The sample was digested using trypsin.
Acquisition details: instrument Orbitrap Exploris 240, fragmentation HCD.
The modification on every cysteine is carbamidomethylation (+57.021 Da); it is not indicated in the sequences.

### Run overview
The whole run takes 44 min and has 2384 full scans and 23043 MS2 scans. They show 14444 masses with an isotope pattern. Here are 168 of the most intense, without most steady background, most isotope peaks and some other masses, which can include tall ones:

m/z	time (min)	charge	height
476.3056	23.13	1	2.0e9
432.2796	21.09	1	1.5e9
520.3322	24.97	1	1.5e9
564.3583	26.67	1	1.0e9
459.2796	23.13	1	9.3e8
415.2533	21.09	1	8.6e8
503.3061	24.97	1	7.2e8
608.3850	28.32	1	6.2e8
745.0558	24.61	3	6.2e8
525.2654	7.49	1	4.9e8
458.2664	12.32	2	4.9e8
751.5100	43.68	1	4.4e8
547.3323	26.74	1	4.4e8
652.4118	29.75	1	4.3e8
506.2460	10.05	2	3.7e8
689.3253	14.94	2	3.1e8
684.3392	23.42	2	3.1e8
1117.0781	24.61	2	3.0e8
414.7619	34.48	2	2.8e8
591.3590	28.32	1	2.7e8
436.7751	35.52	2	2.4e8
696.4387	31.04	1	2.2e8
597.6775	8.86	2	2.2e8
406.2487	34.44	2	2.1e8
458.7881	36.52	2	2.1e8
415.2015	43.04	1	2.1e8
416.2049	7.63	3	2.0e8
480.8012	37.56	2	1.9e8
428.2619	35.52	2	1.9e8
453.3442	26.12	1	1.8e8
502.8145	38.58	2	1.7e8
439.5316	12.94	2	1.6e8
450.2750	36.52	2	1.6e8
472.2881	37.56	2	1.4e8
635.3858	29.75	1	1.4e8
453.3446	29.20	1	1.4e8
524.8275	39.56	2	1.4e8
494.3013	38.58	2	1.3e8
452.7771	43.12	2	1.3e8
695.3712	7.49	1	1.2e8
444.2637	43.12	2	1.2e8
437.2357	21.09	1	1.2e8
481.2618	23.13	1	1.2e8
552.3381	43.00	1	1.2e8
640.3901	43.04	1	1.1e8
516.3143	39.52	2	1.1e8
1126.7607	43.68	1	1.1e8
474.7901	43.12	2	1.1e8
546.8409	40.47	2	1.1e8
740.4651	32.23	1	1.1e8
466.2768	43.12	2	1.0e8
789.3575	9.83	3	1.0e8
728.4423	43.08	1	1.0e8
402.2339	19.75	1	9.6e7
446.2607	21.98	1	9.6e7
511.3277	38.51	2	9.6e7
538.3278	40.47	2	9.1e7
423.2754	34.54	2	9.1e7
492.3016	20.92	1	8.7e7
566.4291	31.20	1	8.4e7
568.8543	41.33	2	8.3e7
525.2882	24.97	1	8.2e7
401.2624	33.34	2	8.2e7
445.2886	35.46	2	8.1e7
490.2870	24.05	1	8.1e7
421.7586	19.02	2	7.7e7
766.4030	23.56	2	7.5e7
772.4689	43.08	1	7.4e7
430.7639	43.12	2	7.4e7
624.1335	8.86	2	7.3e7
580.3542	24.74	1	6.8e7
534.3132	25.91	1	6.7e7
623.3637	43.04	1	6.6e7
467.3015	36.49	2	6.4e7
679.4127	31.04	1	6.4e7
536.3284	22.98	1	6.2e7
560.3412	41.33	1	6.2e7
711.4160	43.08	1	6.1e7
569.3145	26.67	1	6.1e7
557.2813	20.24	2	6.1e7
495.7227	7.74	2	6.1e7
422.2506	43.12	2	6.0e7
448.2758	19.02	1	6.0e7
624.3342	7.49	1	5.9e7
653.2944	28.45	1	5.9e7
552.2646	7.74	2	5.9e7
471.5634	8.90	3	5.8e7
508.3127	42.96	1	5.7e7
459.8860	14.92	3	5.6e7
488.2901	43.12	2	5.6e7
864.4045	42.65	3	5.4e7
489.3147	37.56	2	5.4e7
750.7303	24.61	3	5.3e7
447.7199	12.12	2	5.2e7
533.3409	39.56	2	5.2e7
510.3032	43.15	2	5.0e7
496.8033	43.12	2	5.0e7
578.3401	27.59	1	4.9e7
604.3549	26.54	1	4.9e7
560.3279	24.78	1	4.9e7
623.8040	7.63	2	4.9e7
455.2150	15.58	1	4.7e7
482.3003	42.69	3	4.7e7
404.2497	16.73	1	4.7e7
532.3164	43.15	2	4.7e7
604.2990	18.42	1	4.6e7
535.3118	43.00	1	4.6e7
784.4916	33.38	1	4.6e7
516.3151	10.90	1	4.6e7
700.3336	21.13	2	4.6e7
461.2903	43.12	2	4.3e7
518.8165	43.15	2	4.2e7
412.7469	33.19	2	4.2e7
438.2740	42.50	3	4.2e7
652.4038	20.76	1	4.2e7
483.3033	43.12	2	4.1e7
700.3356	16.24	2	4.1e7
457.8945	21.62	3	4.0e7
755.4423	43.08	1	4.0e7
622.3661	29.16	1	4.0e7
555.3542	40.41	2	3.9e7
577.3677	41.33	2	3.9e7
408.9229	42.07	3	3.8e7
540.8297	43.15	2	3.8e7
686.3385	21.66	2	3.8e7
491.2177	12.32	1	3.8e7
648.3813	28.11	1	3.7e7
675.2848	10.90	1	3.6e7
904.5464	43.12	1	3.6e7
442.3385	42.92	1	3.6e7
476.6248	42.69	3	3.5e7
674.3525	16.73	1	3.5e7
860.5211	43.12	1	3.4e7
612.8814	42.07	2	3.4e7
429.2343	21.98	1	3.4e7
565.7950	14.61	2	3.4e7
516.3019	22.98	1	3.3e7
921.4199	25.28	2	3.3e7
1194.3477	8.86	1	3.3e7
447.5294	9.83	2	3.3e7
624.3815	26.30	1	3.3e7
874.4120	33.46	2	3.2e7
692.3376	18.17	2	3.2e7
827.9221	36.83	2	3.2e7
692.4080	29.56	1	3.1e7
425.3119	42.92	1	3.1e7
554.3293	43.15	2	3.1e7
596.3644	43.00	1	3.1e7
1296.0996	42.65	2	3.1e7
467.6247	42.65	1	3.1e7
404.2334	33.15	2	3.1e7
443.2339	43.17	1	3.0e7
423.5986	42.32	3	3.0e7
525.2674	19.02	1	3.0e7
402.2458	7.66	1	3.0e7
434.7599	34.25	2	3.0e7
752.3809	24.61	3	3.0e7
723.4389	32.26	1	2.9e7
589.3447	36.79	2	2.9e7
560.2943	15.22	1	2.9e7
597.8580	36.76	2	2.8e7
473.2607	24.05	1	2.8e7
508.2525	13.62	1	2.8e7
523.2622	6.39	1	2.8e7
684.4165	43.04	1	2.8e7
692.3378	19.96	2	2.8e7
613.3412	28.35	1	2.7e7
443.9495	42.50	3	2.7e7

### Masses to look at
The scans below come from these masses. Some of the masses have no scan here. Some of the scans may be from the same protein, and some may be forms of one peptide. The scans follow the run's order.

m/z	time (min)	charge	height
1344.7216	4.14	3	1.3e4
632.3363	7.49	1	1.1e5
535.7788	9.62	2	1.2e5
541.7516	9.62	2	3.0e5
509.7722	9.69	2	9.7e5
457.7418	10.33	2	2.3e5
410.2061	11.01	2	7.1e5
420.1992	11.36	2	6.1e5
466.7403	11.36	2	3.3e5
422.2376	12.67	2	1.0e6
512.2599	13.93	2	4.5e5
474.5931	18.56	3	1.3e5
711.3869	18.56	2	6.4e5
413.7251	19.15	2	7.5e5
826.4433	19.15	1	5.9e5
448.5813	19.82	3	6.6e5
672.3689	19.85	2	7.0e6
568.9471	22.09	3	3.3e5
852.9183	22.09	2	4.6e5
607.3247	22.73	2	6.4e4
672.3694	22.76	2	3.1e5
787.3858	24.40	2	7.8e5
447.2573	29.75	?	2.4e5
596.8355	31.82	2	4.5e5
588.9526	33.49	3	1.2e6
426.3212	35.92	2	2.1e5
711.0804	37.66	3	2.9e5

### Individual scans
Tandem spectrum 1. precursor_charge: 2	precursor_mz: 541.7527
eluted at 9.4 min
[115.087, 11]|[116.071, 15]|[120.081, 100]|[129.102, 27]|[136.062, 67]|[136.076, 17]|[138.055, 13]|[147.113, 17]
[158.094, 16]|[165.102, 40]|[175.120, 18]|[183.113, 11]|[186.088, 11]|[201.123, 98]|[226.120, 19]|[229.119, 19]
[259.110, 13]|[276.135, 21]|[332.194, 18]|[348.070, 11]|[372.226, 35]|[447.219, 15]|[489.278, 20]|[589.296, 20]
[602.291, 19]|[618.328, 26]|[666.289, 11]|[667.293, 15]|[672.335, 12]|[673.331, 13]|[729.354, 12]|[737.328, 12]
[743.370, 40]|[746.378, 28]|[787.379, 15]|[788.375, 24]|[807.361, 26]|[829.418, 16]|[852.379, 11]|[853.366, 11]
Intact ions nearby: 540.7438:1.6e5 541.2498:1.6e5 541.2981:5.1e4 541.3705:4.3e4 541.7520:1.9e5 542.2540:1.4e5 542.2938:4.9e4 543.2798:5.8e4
Fragment annotation: imm(F) = 120.081; y8-64 = 743.370; y1-18 = 129.102; y8 = 807.361; b2 = 276.135; y6 = 589.296; y3 = 332.194; y1 = 147.113; y4 = 447.219; b2-17 = 259.110; y7-64 = 672.335
Possible sequences: {"FQAM(+15.99)AADGQK": 0.99}

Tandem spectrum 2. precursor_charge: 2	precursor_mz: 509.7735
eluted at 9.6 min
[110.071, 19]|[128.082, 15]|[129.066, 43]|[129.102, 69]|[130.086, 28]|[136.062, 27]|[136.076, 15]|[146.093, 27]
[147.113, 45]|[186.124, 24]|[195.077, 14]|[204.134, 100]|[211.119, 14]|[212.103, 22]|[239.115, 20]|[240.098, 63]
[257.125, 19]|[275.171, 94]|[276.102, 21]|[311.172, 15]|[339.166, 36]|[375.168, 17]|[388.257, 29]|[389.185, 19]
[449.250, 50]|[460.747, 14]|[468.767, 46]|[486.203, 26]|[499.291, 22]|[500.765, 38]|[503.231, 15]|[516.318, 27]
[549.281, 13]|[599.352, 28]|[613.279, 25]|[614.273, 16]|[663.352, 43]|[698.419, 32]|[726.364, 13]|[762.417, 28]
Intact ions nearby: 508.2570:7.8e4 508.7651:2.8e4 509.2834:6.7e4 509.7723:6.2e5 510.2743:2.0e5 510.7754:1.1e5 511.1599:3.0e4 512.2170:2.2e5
Fragment annotation: y2 = 204.134; y3 = 275.171; y1-18 = 129.102; b2-17 = 240.098; y1 = 147.113; int(AG) = 129.066; y6 = 663.352; precursor-18(2+) = 500.765; b3-17 = 339.166; y7-64 = 698.419; y4 = 388.257; y1-17 = 130.086; y6-64 = 599.352; y7 = 762.417; y5 = 516.318; b4-17 = 486.203; b5-18 = 613.279; y2-18 = 186.124; y5-17 = 499.291; int(M(+15.99)Q) = 276.102; b2-18 = 239.115; b2 = 257.125; int(M(+15.99)QI) = 389.185; int(QVM(+15.99)) = 375.168; b4 = 503.231; b6-18 = 726.364
Possible sequences: {"QQVM(+15.99)QIAGK": 0.99}

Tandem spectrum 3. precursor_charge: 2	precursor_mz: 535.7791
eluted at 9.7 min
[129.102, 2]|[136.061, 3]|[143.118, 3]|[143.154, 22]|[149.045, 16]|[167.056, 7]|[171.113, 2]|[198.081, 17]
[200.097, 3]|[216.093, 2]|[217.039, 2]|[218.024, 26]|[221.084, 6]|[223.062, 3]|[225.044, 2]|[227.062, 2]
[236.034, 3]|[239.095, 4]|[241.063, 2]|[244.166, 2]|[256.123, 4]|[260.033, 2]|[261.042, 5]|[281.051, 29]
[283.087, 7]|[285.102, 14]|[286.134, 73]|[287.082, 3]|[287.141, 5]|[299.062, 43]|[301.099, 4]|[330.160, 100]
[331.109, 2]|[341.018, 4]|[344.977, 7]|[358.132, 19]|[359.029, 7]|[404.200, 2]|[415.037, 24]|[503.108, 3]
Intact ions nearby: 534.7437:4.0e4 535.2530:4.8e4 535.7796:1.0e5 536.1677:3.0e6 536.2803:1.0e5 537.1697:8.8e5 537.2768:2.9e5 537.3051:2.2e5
Fragment annotation: a2 = 143.118; y2 = 244.166; b2 = 171.113; y1-18 = 129.102
Possible sequences: {"VAEAINNDPK": 0.60}

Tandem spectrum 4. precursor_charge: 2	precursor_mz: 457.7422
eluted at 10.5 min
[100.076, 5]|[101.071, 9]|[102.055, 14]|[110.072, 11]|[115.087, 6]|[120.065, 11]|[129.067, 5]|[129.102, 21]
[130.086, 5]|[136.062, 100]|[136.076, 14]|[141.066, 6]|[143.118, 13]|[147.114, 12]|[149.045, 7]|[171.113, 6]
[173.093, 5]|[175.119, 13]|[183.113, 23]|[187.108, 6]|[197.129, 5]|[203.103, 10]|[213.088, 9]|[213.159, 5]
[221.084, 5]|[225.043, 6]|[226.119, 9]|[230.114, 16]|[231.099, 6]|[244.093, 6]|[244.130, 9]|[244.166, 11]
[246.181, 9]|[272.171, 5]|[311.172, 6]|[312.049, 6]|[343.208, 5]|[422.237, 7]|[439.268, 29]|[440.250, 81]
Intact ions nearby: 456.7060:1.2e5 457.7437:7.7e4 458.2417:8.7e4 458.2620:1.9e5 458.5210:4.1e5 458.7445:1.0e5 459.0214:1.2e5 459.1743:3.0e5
Fragment annotation: y1-18 = 129.102; y1 = 147.114; y2 = 244.166; y1-17 = 130.086
Possible sequences: {"ANGLAPM(+15.99)PK": 0.90}

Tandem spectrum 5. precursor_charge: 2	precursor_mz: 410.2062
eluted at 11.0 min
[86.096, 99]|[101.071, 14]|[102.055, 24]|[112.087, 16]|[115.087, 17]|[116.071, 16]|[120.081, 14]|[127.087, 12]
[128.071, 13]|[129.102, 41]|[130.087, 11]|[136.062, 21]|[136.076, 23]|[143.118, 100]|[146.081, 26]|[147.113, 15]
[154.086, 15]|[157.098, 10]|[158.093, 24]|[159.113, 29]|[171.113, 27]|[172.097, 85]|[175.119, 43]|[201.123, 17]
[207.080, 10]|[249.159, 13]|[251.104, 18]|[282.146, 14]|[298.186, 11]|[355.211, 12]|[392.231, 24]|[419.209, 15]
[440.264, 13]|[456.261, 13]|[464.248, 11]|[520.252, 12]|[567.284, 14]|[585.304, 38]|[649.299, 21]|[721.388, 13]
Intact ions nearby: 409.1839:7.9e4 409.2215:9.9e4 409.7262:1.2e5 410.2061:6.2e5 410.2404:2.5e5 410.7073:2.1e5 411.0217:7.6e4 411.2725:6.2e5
Fragment annotation: a2 = 143.118; imm(L/I) = 86.096; y1 = 175.119; b2 = 171.113; y1-17 = 158.093; imm(E) = 102.055; y5 = 649.299; imm(R-17) = 112.087; y3 = 419.209; b3-18 = 282.146; y3-64 = 355.211; y4 = 520.252
Possible sequences: {"GLETPM(+15.99)R": 0.99}

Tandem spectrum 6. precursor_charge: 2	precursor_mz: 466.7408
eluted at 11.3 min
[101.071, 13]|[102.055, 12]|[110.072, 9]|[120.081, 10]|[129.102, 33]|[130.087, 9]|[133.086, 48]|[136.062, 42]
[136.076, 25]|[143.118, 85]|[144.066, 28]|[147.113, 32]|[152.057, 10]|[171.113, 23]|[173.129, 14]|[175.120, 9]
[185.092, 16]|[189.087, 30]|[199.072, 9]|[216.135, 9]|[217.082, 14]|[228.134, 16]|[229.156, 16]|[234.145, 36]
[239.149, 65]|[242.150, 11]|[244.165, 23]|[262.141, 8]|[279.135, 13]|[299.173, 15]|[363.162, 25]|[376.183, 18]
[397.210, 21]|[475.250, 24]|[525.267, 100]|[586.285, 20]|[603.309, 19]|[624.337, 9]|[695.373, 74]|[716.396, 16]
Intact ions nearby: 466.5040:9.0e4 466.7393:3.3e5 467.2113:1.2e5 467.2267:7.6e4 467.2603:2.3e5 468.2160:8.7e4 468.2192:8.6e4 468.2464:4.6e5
Fragment annotation: y1-18 = 129.102; y1 = 147.113; a2 = 189.087; y4 = 475.250; y5-17 = 586.285; y5 = 603.309; y3 = 376.183; y6 = 716.396; b2 = 217.082; imm(Q) = 101.071; b2-18 = 199.072; y1-17 = 130.087; y2 = 262.141
Possible sequences: {"DTLQVNDK": 0.99}

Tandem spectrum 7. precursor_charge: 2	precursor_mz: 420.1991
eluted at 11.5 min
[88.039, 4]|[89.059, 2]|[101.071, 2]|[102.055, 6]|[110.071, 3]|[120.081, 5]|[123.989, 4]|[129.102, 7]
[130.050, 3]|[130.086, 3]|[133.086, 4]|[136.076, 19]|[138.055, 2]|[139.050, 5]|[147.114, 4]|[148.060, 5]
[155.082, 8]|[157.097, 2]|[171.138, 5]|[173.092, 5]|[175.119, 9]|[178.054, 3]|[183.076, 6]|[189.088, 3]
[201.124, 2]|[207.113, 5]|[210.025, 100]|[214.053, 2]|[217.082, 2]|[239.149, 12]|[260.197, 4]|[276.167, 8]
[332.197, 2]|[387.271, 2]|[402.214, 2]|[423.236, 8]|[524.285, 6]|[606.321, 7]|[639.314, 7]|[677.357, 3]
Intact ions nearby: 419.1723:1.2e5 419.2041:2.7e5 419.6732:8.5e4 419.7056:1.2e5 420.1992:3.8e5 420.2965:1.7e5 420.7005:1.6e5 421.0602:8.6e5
Fragment annotation: y1 = 175.119; y3 = 423.236; y2 = 276.167; y5 = 639.314; a1 = 102.055; b2-18 = 183.076; y4 = 524.285; a2 = 173.092; imm(F) = 120.081; imm(D) = 88.039
Possible sequences: {"EADTFTR": 0.99}

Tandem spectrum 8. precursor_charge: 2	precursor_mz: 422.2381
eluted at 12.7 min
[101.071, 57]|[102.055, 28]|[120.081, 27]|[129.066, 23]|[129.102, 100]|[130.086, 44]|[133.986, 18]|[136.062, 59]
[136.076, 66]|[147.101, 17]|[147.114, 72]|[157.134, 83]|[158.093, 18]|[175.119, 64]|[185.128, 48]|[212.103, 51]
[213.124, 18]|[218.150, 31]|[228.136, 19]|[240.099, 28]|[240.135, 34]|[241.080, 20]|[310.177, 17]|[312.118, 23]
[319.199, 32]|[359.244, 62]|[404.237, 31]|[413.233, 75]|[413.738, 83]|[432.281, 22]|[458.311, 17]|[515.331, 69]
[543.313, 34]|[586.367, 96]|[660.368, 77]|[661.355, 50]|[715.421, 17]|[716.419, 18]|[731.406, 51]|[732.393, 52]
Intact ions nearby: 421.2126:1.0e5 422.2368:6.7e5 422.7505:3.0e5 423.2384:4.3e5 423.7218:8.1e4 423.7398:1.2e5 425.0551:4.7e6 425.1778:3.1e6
Fragment annotation: y6 = 586.367; precursor-18(2+) = 413.233; y5 = 515.331; y1 = 175.119; y3 = 359.244; a1 = 101.071; b2-18 = 240.099; imm(E) = 102.055; b3-17 = 312.118; b2-17 = 241.080; int(AGV) = 228.136; y1-17 = 158.093; y7 = 715.421; y4 = 458.311
Possible sequences: {"QEAGVALR": 0.99}

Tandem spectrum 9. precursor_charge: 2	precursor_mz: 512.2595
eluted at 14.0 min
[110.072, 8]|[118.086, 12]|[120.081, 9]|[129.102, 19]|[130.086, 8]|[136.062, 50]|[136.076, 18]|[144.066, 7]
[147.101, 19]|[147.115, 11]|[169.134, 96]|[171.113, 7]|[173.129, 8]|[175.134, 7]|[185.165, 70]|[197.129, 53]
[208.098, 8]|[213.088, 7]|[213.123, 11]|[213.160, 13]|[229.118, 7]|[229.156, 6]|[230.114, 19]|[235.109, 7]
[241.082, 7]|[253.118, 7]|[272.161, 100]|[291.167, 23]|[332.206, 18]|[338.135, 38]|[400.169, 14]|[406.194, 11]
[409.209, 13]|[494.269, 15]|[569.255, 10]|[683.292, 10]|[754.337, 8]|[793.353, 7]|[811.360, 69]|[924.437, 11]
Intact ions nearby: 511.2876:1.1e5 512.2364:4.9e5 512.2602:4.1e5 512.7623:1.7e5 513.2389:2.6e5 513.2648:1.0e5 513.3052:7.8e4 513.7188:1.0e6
Fragment annotation: a2 = 185.165; y8 = 811.360; y3 = 291.167; y1-18 = 129.102; imm(Y) = 136.076; b2 = 213.160; y1 = 147.115; y4 = 406.194; y9 = 924.437; y6 = 683.292; y5 = 569.255; y7 = 754.337; y1-17 = 130.086; y8-18 = 793.353
Possible sequences: {"VLGANYDGSK": 0.99}

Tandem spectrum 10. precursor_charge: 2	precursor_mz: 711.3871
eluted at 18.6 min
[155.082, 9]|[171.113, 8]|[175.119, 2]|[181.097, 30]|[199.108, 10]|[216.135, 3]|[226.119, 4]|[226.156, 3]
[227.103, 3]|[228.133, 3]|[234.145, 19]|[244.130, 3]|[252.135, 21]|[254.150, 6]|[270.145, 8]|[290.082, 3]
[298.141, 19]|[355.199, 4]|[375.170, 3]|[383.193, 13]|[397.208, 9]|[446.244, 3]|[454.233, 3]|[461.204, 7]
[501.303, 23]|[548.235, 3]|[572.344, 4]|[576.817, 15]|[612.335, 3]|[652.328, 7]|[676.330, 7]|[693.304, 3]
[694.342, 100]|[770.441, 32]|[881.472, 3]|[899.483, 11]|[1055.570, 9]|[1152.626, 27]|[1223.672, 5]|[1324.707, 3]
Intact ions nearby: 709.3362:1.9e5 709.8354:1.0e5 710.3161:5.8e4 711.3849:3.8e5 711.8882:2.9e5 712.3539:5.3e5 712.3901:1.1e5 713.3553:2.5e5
Fragment annotation: y8 = 770.441; b2-18 = 181.097; y12 = 1152.626; y5 = 501.303; b3-18 = 252.135; y12(2+) = 576.817; int(PGVE) = 383.193; y9 = 899.483; b2 = 199.108; y11 = 1055.570; int(PG) = 155.082; a2 = 171.113; b3 = 270.145; b7 = 652.328; int(PGV) = 254.150; y13 = 1223.672; y6 = 572.344; int(PGSL) = 355.199; int(APG) = 226.119; int(EP) = 227.103; y9-18 = 881.472; y13(2+) = 612.335; y14 = 1324.707
Possible sequences: {"PTAPGVEPTAPGSLK": 0.95}

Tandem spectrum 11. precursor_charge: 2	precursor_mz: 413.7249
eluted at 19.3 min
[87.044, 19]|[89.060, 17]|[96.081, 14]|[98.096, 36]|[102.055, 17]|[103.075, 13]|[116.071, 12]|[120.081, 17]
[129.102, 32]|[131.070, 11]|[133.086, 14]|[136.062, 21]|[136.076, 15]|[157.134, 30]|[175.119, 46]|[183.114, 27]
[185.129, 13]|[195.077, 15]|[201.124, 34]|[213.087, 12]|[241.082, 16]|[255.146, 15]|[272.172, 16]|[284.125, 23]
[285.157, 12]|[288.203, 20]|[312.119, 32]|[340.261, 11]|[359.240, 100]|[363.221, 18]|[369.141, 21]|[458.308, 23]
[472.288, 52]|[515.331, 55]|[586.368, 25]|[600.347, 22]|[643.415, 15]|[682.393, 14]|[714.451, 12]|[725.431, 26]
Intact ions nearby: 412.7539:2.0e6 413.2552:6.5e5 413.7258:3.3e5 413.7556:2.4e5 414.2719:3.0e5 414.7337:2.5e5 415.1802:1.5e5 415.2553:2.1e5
Against scan 8, the neutral mass is about 17.03 Da lighter. Shared peaks include scan 8's y1, y3, y4, y5 and y6.
Fragment annotation: y3 = 359.240; y5 = 515.331; y1 = 175.119; b3 = 312.119; y6 = 586.368; a3 = 284.125; y4 = 458.308; b4 = 369.141; y2 = 288.203; imm(E) = 102.055; b2 = 241.082; a2 = 213.087
Possible sequences: {"(-17.03)-QEAGVALR": 0.99}

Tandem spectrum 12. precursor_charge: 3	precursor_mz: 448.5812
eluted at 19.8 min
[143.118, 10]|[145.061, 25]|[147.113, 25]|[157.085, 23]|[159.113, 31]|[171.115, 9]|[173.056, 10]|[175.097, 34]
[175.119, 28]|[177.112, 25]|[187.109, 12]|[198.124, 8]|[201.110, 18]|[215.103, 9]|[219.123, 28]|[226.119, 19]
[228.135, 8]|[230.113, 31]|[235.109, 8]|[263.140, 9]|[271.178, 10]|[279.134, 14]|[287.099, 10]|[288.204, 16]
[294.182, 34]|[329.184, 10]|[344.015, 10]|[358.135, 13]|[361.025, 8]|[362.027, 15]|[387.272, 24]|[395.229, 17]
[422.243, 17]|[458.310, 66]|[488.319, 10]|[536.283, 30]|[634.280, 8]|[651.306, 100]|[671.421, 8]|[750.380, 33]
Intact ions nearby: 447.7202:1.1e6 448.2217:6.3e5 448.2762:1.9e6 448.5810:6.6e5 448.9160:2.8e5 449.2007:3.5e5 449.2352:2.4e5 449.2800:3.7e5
Fragment annotation: y4 = 458.310; b2 = 230.113; y1 = 175.119; y3 = 387.272; y2 = 288.204; y2-17 = 271.178; b3 = 329.184; y6 = 671.421
Possible sequences: {"TQVQTDNVAVLR": 0.99}

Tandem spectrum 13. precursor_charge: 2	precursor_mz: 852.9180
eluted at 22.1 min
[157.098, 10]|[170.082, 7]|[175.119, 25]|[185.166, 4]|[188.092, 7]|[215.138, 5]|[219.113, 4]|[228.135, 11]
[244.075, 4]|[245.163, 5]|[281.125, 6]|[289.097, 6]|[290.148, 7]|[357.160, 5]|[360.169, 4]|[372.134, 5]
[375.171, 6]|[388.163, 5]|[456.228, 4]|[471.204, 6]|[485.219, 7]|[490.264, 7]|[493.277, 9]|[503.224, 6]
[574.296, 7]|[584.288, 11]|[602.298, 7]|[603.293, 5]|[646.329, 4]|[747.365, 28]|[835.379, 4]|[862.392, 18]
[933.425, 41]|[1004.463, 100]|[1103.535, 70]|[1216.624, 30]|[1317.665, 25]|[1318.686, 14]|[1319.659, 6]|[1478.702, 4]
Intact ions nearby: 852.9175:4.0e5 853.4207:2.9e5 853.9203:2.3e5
Fragment annotation: y9 = 1004.463; y10 = 1103.535; y8 = 933.425; y11 = 1216.624; y6 = 747.365; y12 = 1317.665; y1 = 175.119; y7 = 862.392; b6-18 = 584.288; b3 = 228.135; b2 = 157.098; y2 = 290.148; y4 = 490.264; b6 = 602.298; b5-18 = 471.204; int(GAC) = 289.097; int(CTL) = 375.171; int(CTL-18) = 357.160; int(TL) = 215.138; b4 = 388.163; a4 = 360.169
Possible sequences: {"VGACTLVAADQETVDR": 0.99}

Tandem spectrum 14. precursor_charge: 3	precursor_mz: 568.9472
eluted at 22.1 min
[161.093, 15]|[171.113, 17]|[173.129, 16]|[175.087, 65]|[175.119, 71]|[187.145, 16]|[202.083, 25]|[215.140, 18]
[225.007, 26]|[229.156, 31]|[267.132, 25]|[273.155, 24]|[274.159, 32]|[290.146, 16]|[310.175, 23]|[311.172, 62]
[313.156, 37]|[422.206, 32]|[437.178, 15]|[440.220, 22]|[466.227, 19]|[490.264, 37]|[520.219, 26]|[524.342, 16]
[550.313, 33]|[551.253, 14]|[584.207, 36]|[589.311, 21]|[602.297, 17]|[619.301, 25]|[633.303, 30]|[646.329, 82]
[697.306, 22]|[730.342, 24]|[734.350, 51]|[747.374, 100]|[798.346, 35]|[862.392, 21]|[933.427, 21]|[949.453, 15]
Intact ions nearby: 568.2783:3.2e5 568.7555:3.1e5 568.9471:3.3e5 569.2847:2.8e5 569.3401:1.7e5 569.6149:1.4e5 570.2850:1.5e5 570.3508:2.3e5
The same neutral mass as scan 13, at another charge and at about the same time. Recurring here: that scan's b6, y1, y2, y4, y6, y7 and y8.
Fragment annotation: y6 = 747.374; y1 = 175.119; y4 = 490.264; y5 = 619.301; y6-17 = 730.342; y8 = 933.427; y7 = 862.392; b6 = 602.297; y2 = 290.146
Possible sequences: {"VGACTLVAADQETVDR": 0.99}

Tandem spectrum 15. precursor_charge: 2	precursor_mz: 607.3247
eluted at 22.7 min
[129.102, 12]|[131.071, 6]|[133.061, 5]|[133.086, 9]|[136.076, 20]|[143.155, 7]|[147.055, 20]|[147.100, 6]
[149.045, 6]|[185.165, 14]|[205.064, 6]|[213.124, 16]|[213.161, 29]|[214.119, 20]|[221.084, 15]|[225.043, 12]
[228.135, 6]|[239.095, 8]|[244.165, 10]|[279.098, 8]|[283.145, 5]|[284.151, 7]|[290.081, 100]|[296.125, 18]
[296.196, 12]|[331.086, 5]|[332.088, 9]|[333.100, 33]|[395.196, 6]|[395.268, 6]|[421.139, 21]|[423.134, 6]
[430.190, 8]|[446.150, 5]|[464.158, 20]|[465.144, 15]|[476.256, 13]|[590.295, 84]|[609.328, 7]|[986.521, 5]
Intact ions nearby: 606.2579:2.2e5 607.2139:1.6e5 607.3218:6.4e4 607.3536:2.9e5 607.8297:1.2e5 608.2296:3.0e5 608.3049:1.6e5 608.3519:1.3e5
Fragment annotation: y1-18 = 129.102; y2 = 244.165; b2 = 228.135; y9 = 986.521
Possible sequences: {"INSNDELALPK": 0.60}

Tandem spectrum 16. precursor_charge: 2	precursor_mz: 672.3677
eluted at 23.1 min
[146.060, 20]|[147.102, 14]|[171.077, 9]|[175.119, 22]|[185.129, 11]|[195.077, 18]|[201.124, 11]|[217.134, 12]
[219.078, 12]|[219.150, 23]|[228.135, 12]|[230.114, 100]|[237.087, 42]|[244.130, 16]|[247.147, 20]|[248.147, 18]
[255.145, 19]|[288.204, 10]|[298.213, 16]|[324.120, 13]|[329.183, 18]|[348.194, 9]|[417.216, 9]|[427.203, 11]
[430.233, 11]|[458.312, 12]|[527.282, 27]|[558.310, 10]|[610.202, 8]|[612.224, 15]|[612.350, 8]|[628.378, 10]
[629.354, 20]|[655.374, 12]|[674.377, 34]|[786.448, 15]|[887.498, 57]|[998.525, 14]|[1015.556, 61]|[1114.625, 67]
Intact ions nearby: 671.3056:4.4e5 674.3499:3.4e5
The same neutral mass as scan 12, at another charge, but 3 min later. Shared peaks include that scan's b2, b3, y1, y2 and y4.
Fragment annotation: b2 = 230.114; y10 = 1114.625; y9 = 1015.556; y8 = 887.498; y1 = 175.119; b3 = 329.183; y7 = 786.448; y9-17 = 998.525; int(QV) = 228.135; y4 = 458.312; y2 = 288.204
Possible sequences: {"TQVQTDNVAVLR": 0.99}

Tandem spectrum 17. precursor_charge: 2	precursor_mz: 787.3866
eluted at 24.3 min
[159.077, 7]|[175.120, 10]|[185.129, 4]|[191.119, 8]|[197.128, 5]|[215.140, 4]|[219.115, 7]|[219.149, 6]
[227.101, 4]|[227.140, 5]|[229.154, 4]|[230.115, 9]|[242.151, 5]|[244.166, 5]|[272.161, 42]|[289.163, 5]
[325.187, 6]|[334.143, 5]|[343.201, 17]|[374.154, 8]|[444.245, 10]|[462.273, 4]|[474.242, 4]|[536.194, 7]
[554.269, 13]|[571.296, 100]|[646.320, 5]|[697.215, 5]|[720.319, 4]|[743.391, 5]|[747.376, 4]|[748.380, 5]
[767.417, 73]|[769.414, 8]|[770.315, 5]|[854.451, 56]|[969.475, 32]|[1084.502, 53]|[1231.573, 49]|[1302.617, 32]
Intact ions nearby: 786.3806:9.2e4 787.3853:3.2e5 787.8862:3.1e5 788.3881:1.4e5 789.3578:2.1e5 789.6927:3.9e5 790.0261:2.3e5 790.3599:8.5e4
Fragment annotation: y5 = 571.296; y7 = 767.417; y8 = 854.451; y10 = 1084.502; y11 = 1231.573; b3 = 272.161; y12 = 1302.617; y9 = 969.475; b4 = 343.201; y5-17 = 554.269; y1 = 175.120; int(AF-28) = 191.119; b2 = 159.077; int(AF) = 219.115; b4-18 = 325.187; int(PV) = 197.128; int(GIA) = 242.151; y2 = 289.163; a3 = 244.166; int(AFD) = 334.143; y4 = 474.242; b7 = 720.319; int(IA) = 185.129
Possible sequences: {"TGIAFDDSPVPANNR": 0.99}

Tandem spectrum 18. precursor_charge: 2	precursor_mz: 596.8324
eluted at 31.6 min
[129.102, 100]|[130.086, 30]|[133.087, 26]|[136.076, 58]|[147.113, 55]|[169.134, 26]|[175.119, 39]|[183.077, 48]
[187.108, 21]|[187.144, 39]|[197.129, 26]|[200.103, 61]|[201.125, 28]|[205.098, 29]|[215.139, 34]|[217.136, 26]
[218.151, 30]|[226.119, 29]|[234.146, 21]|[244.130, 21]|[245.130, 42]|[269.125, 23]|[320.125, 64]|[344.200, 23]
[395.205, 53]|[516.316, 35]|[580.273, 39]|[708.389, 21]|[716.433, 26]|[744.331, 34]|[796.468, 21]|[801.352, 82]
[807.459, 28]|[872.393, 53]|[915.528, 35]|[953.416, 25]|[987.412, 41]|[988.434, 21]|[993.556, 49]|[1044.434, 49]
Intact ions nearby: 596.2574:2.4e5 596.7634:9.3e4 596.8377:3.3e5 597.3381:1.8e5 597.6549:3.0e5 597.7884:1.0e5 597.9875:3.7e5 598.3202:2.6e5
Fragment annotation: y1-18 = 129.102; b2 = 200.103; imm(Y) = 136.076; y1 = 147.113; y9 = 993.556; b2-17 = 183.077; y1-17 = 130.086; y2 = 218.151; y2-17 = 201.125; y7 = 807.459; b3-18 = 269.125; y6 = 708.389
Possible sequences: {"AQSVVDYLVAK": 0.99}
Likely interfering peptide: FGDAGSFDYGR [z=2] - y1 = 175.119; b2 = 205.098; b3 = 320.125; y3 = 395.205; y6 = 744.331; y7 = 801.352; y8 = 872.393; y9 = 987.412; y10 = 1044.434

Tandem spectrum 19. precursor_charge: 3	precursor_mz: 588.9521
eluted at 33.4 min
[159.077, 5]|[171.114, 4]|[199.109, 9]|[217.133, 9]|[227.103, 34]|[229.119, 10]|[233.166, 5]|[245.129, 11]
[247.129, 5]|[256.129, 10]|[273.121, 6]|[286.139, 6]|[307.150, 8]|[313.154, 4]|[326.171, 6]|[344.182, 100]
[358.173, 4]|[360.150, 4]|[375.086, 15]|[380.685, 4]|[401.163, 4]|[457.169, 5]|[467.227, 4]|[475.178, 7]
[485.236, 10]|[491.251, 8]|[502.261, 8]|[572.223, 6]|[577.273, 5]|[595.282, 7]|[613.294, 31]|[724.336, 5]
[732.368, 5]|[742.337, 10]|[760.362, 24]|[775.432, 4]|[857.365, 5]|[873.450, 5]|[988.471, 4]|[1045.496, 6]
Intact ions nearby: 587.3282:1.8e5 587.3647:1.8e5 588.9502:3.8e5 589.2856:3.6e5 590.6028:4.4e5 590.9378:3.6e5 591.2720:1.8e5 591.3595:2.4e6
Fragment annotation: b6-18 = 613.294; b7 = 760.362; b7-18 = 742.337; b8 = 873.450; y8-17 = 988.471
Possible sequences: {"LSGFEPELMANLCQR": 0.55}

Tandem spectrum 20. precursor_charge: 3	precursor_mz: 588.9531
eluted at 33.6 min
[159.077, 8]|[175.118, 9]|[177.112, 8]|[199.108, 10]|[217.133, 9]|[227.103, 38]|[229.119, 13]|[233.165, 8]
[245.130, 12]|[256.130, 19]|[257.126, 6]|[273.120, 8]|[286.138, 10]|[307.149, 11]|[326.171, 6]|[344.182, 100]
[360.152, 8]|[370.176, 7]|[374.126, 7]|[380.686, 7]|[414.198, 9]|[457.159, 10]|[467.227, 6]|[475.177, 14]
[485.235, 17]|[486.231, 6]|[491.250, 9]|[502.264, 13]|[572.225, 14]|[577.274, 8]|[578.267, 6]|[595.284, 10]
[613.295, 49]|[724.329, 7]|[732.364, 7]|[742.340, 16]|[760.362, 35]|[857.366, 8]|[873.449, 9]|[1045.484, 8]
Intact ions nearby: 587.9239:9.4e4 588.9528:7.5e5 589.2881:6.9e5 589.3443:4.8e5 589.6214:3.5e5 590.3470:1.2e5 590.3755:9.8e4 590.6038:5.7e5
Fragment annotation: b6-18 = 613.295; b7 = 760.362; b7-18 = 742.340; b8 = 873.449; y1 = 175.118
Possible sequences: {"LSGFEPELMANLCQR": 0.60}

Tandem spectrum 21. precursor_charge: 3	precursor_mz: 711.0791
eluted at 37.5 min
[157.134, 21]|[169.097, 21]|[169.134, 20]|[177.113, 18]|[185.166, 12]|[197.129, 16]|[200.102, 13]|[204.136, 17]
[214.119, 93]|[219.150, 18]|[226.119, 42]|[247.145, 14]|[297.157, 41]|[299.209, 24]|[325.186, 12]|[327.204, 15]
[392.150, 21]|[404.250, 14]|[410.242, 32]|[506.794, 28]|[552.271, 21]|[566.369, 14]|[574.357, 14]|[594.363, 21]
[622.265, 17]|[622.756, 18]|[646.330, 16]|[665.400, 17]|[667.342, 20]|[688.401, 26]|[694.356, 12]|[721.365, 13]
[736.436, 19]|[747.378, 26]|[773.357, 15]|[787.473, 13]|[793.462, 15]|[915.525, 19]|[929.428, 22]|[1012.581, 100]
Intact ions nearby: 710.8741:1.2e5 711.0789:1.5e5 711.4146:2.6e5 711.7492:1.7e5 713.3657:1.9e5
Fragment annotation: y11 = 1012.581; b3 = 214.119; int(PGA) = 226.119; int(PQA) = 297.157; int(AIPQ) = 410.242; y11(2+) = 506.794; y7 = 688.401; y3-18 = 299.209; int(PQALLA) = 594.363; b8 = 736.436; y10 = 915.525; y2 = 204.136; b4 = 327.204; y6 = 574.357; y4 = 404.250; y8 = 787.473; int(PGAV) = 325.186
Possible sequences: {"AAAIPQALLAAQPGAVNVASLGK": 0.90}

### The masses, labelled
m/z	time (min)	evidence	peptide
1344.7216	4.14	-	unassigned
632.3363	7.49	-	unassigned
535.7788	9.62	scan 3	VAEAINNDPK (uncertain)
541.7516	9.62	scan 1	FQAM(+15.99)AADGQK
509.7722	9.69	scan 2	QQVM(+15.99)QIAGK
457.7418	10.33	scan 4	ANGLAPM(+15.99)PK
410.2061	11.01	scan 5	GLETPM(+15.99)R
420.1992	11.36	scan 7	EADTFTR
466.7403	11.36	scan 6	DTLQVNDK
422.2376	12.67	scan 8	QEAGVALR
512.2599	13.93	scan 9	VLGANYDGSK
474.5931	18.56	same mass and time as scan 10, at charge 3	PTAPGVEPTAPGSLK
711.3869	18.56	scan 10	PTAPGVEPTAPGSLK
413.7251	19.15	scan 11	(-17.03)-QEAGVALR
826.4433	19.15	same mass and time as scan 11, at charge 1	(-17.03)-QEAGVALR
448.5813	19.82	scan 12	TQVQTDNVAVLR
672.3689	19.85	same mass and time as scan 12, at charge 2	TQVQTDNVAVLR
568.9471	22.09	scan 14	VGACTLVAADQETVDR
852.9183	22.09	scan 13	VGACTLVAADQETVDR
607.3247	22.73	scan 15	INSNDELALPK (uncertain)
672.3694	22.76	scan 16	TQVQTDNVAVLR
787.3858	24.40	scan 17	TGIAFDDSPVPANNR
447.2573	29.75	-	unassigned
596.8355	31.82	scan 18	AQSVVDYLVAK
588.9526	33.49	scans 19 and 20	LSGFEPELMANLCQR (uncertain)
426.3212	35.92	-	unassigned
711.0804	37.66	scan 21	AAAIPQALLAAQPGAVNVASLGK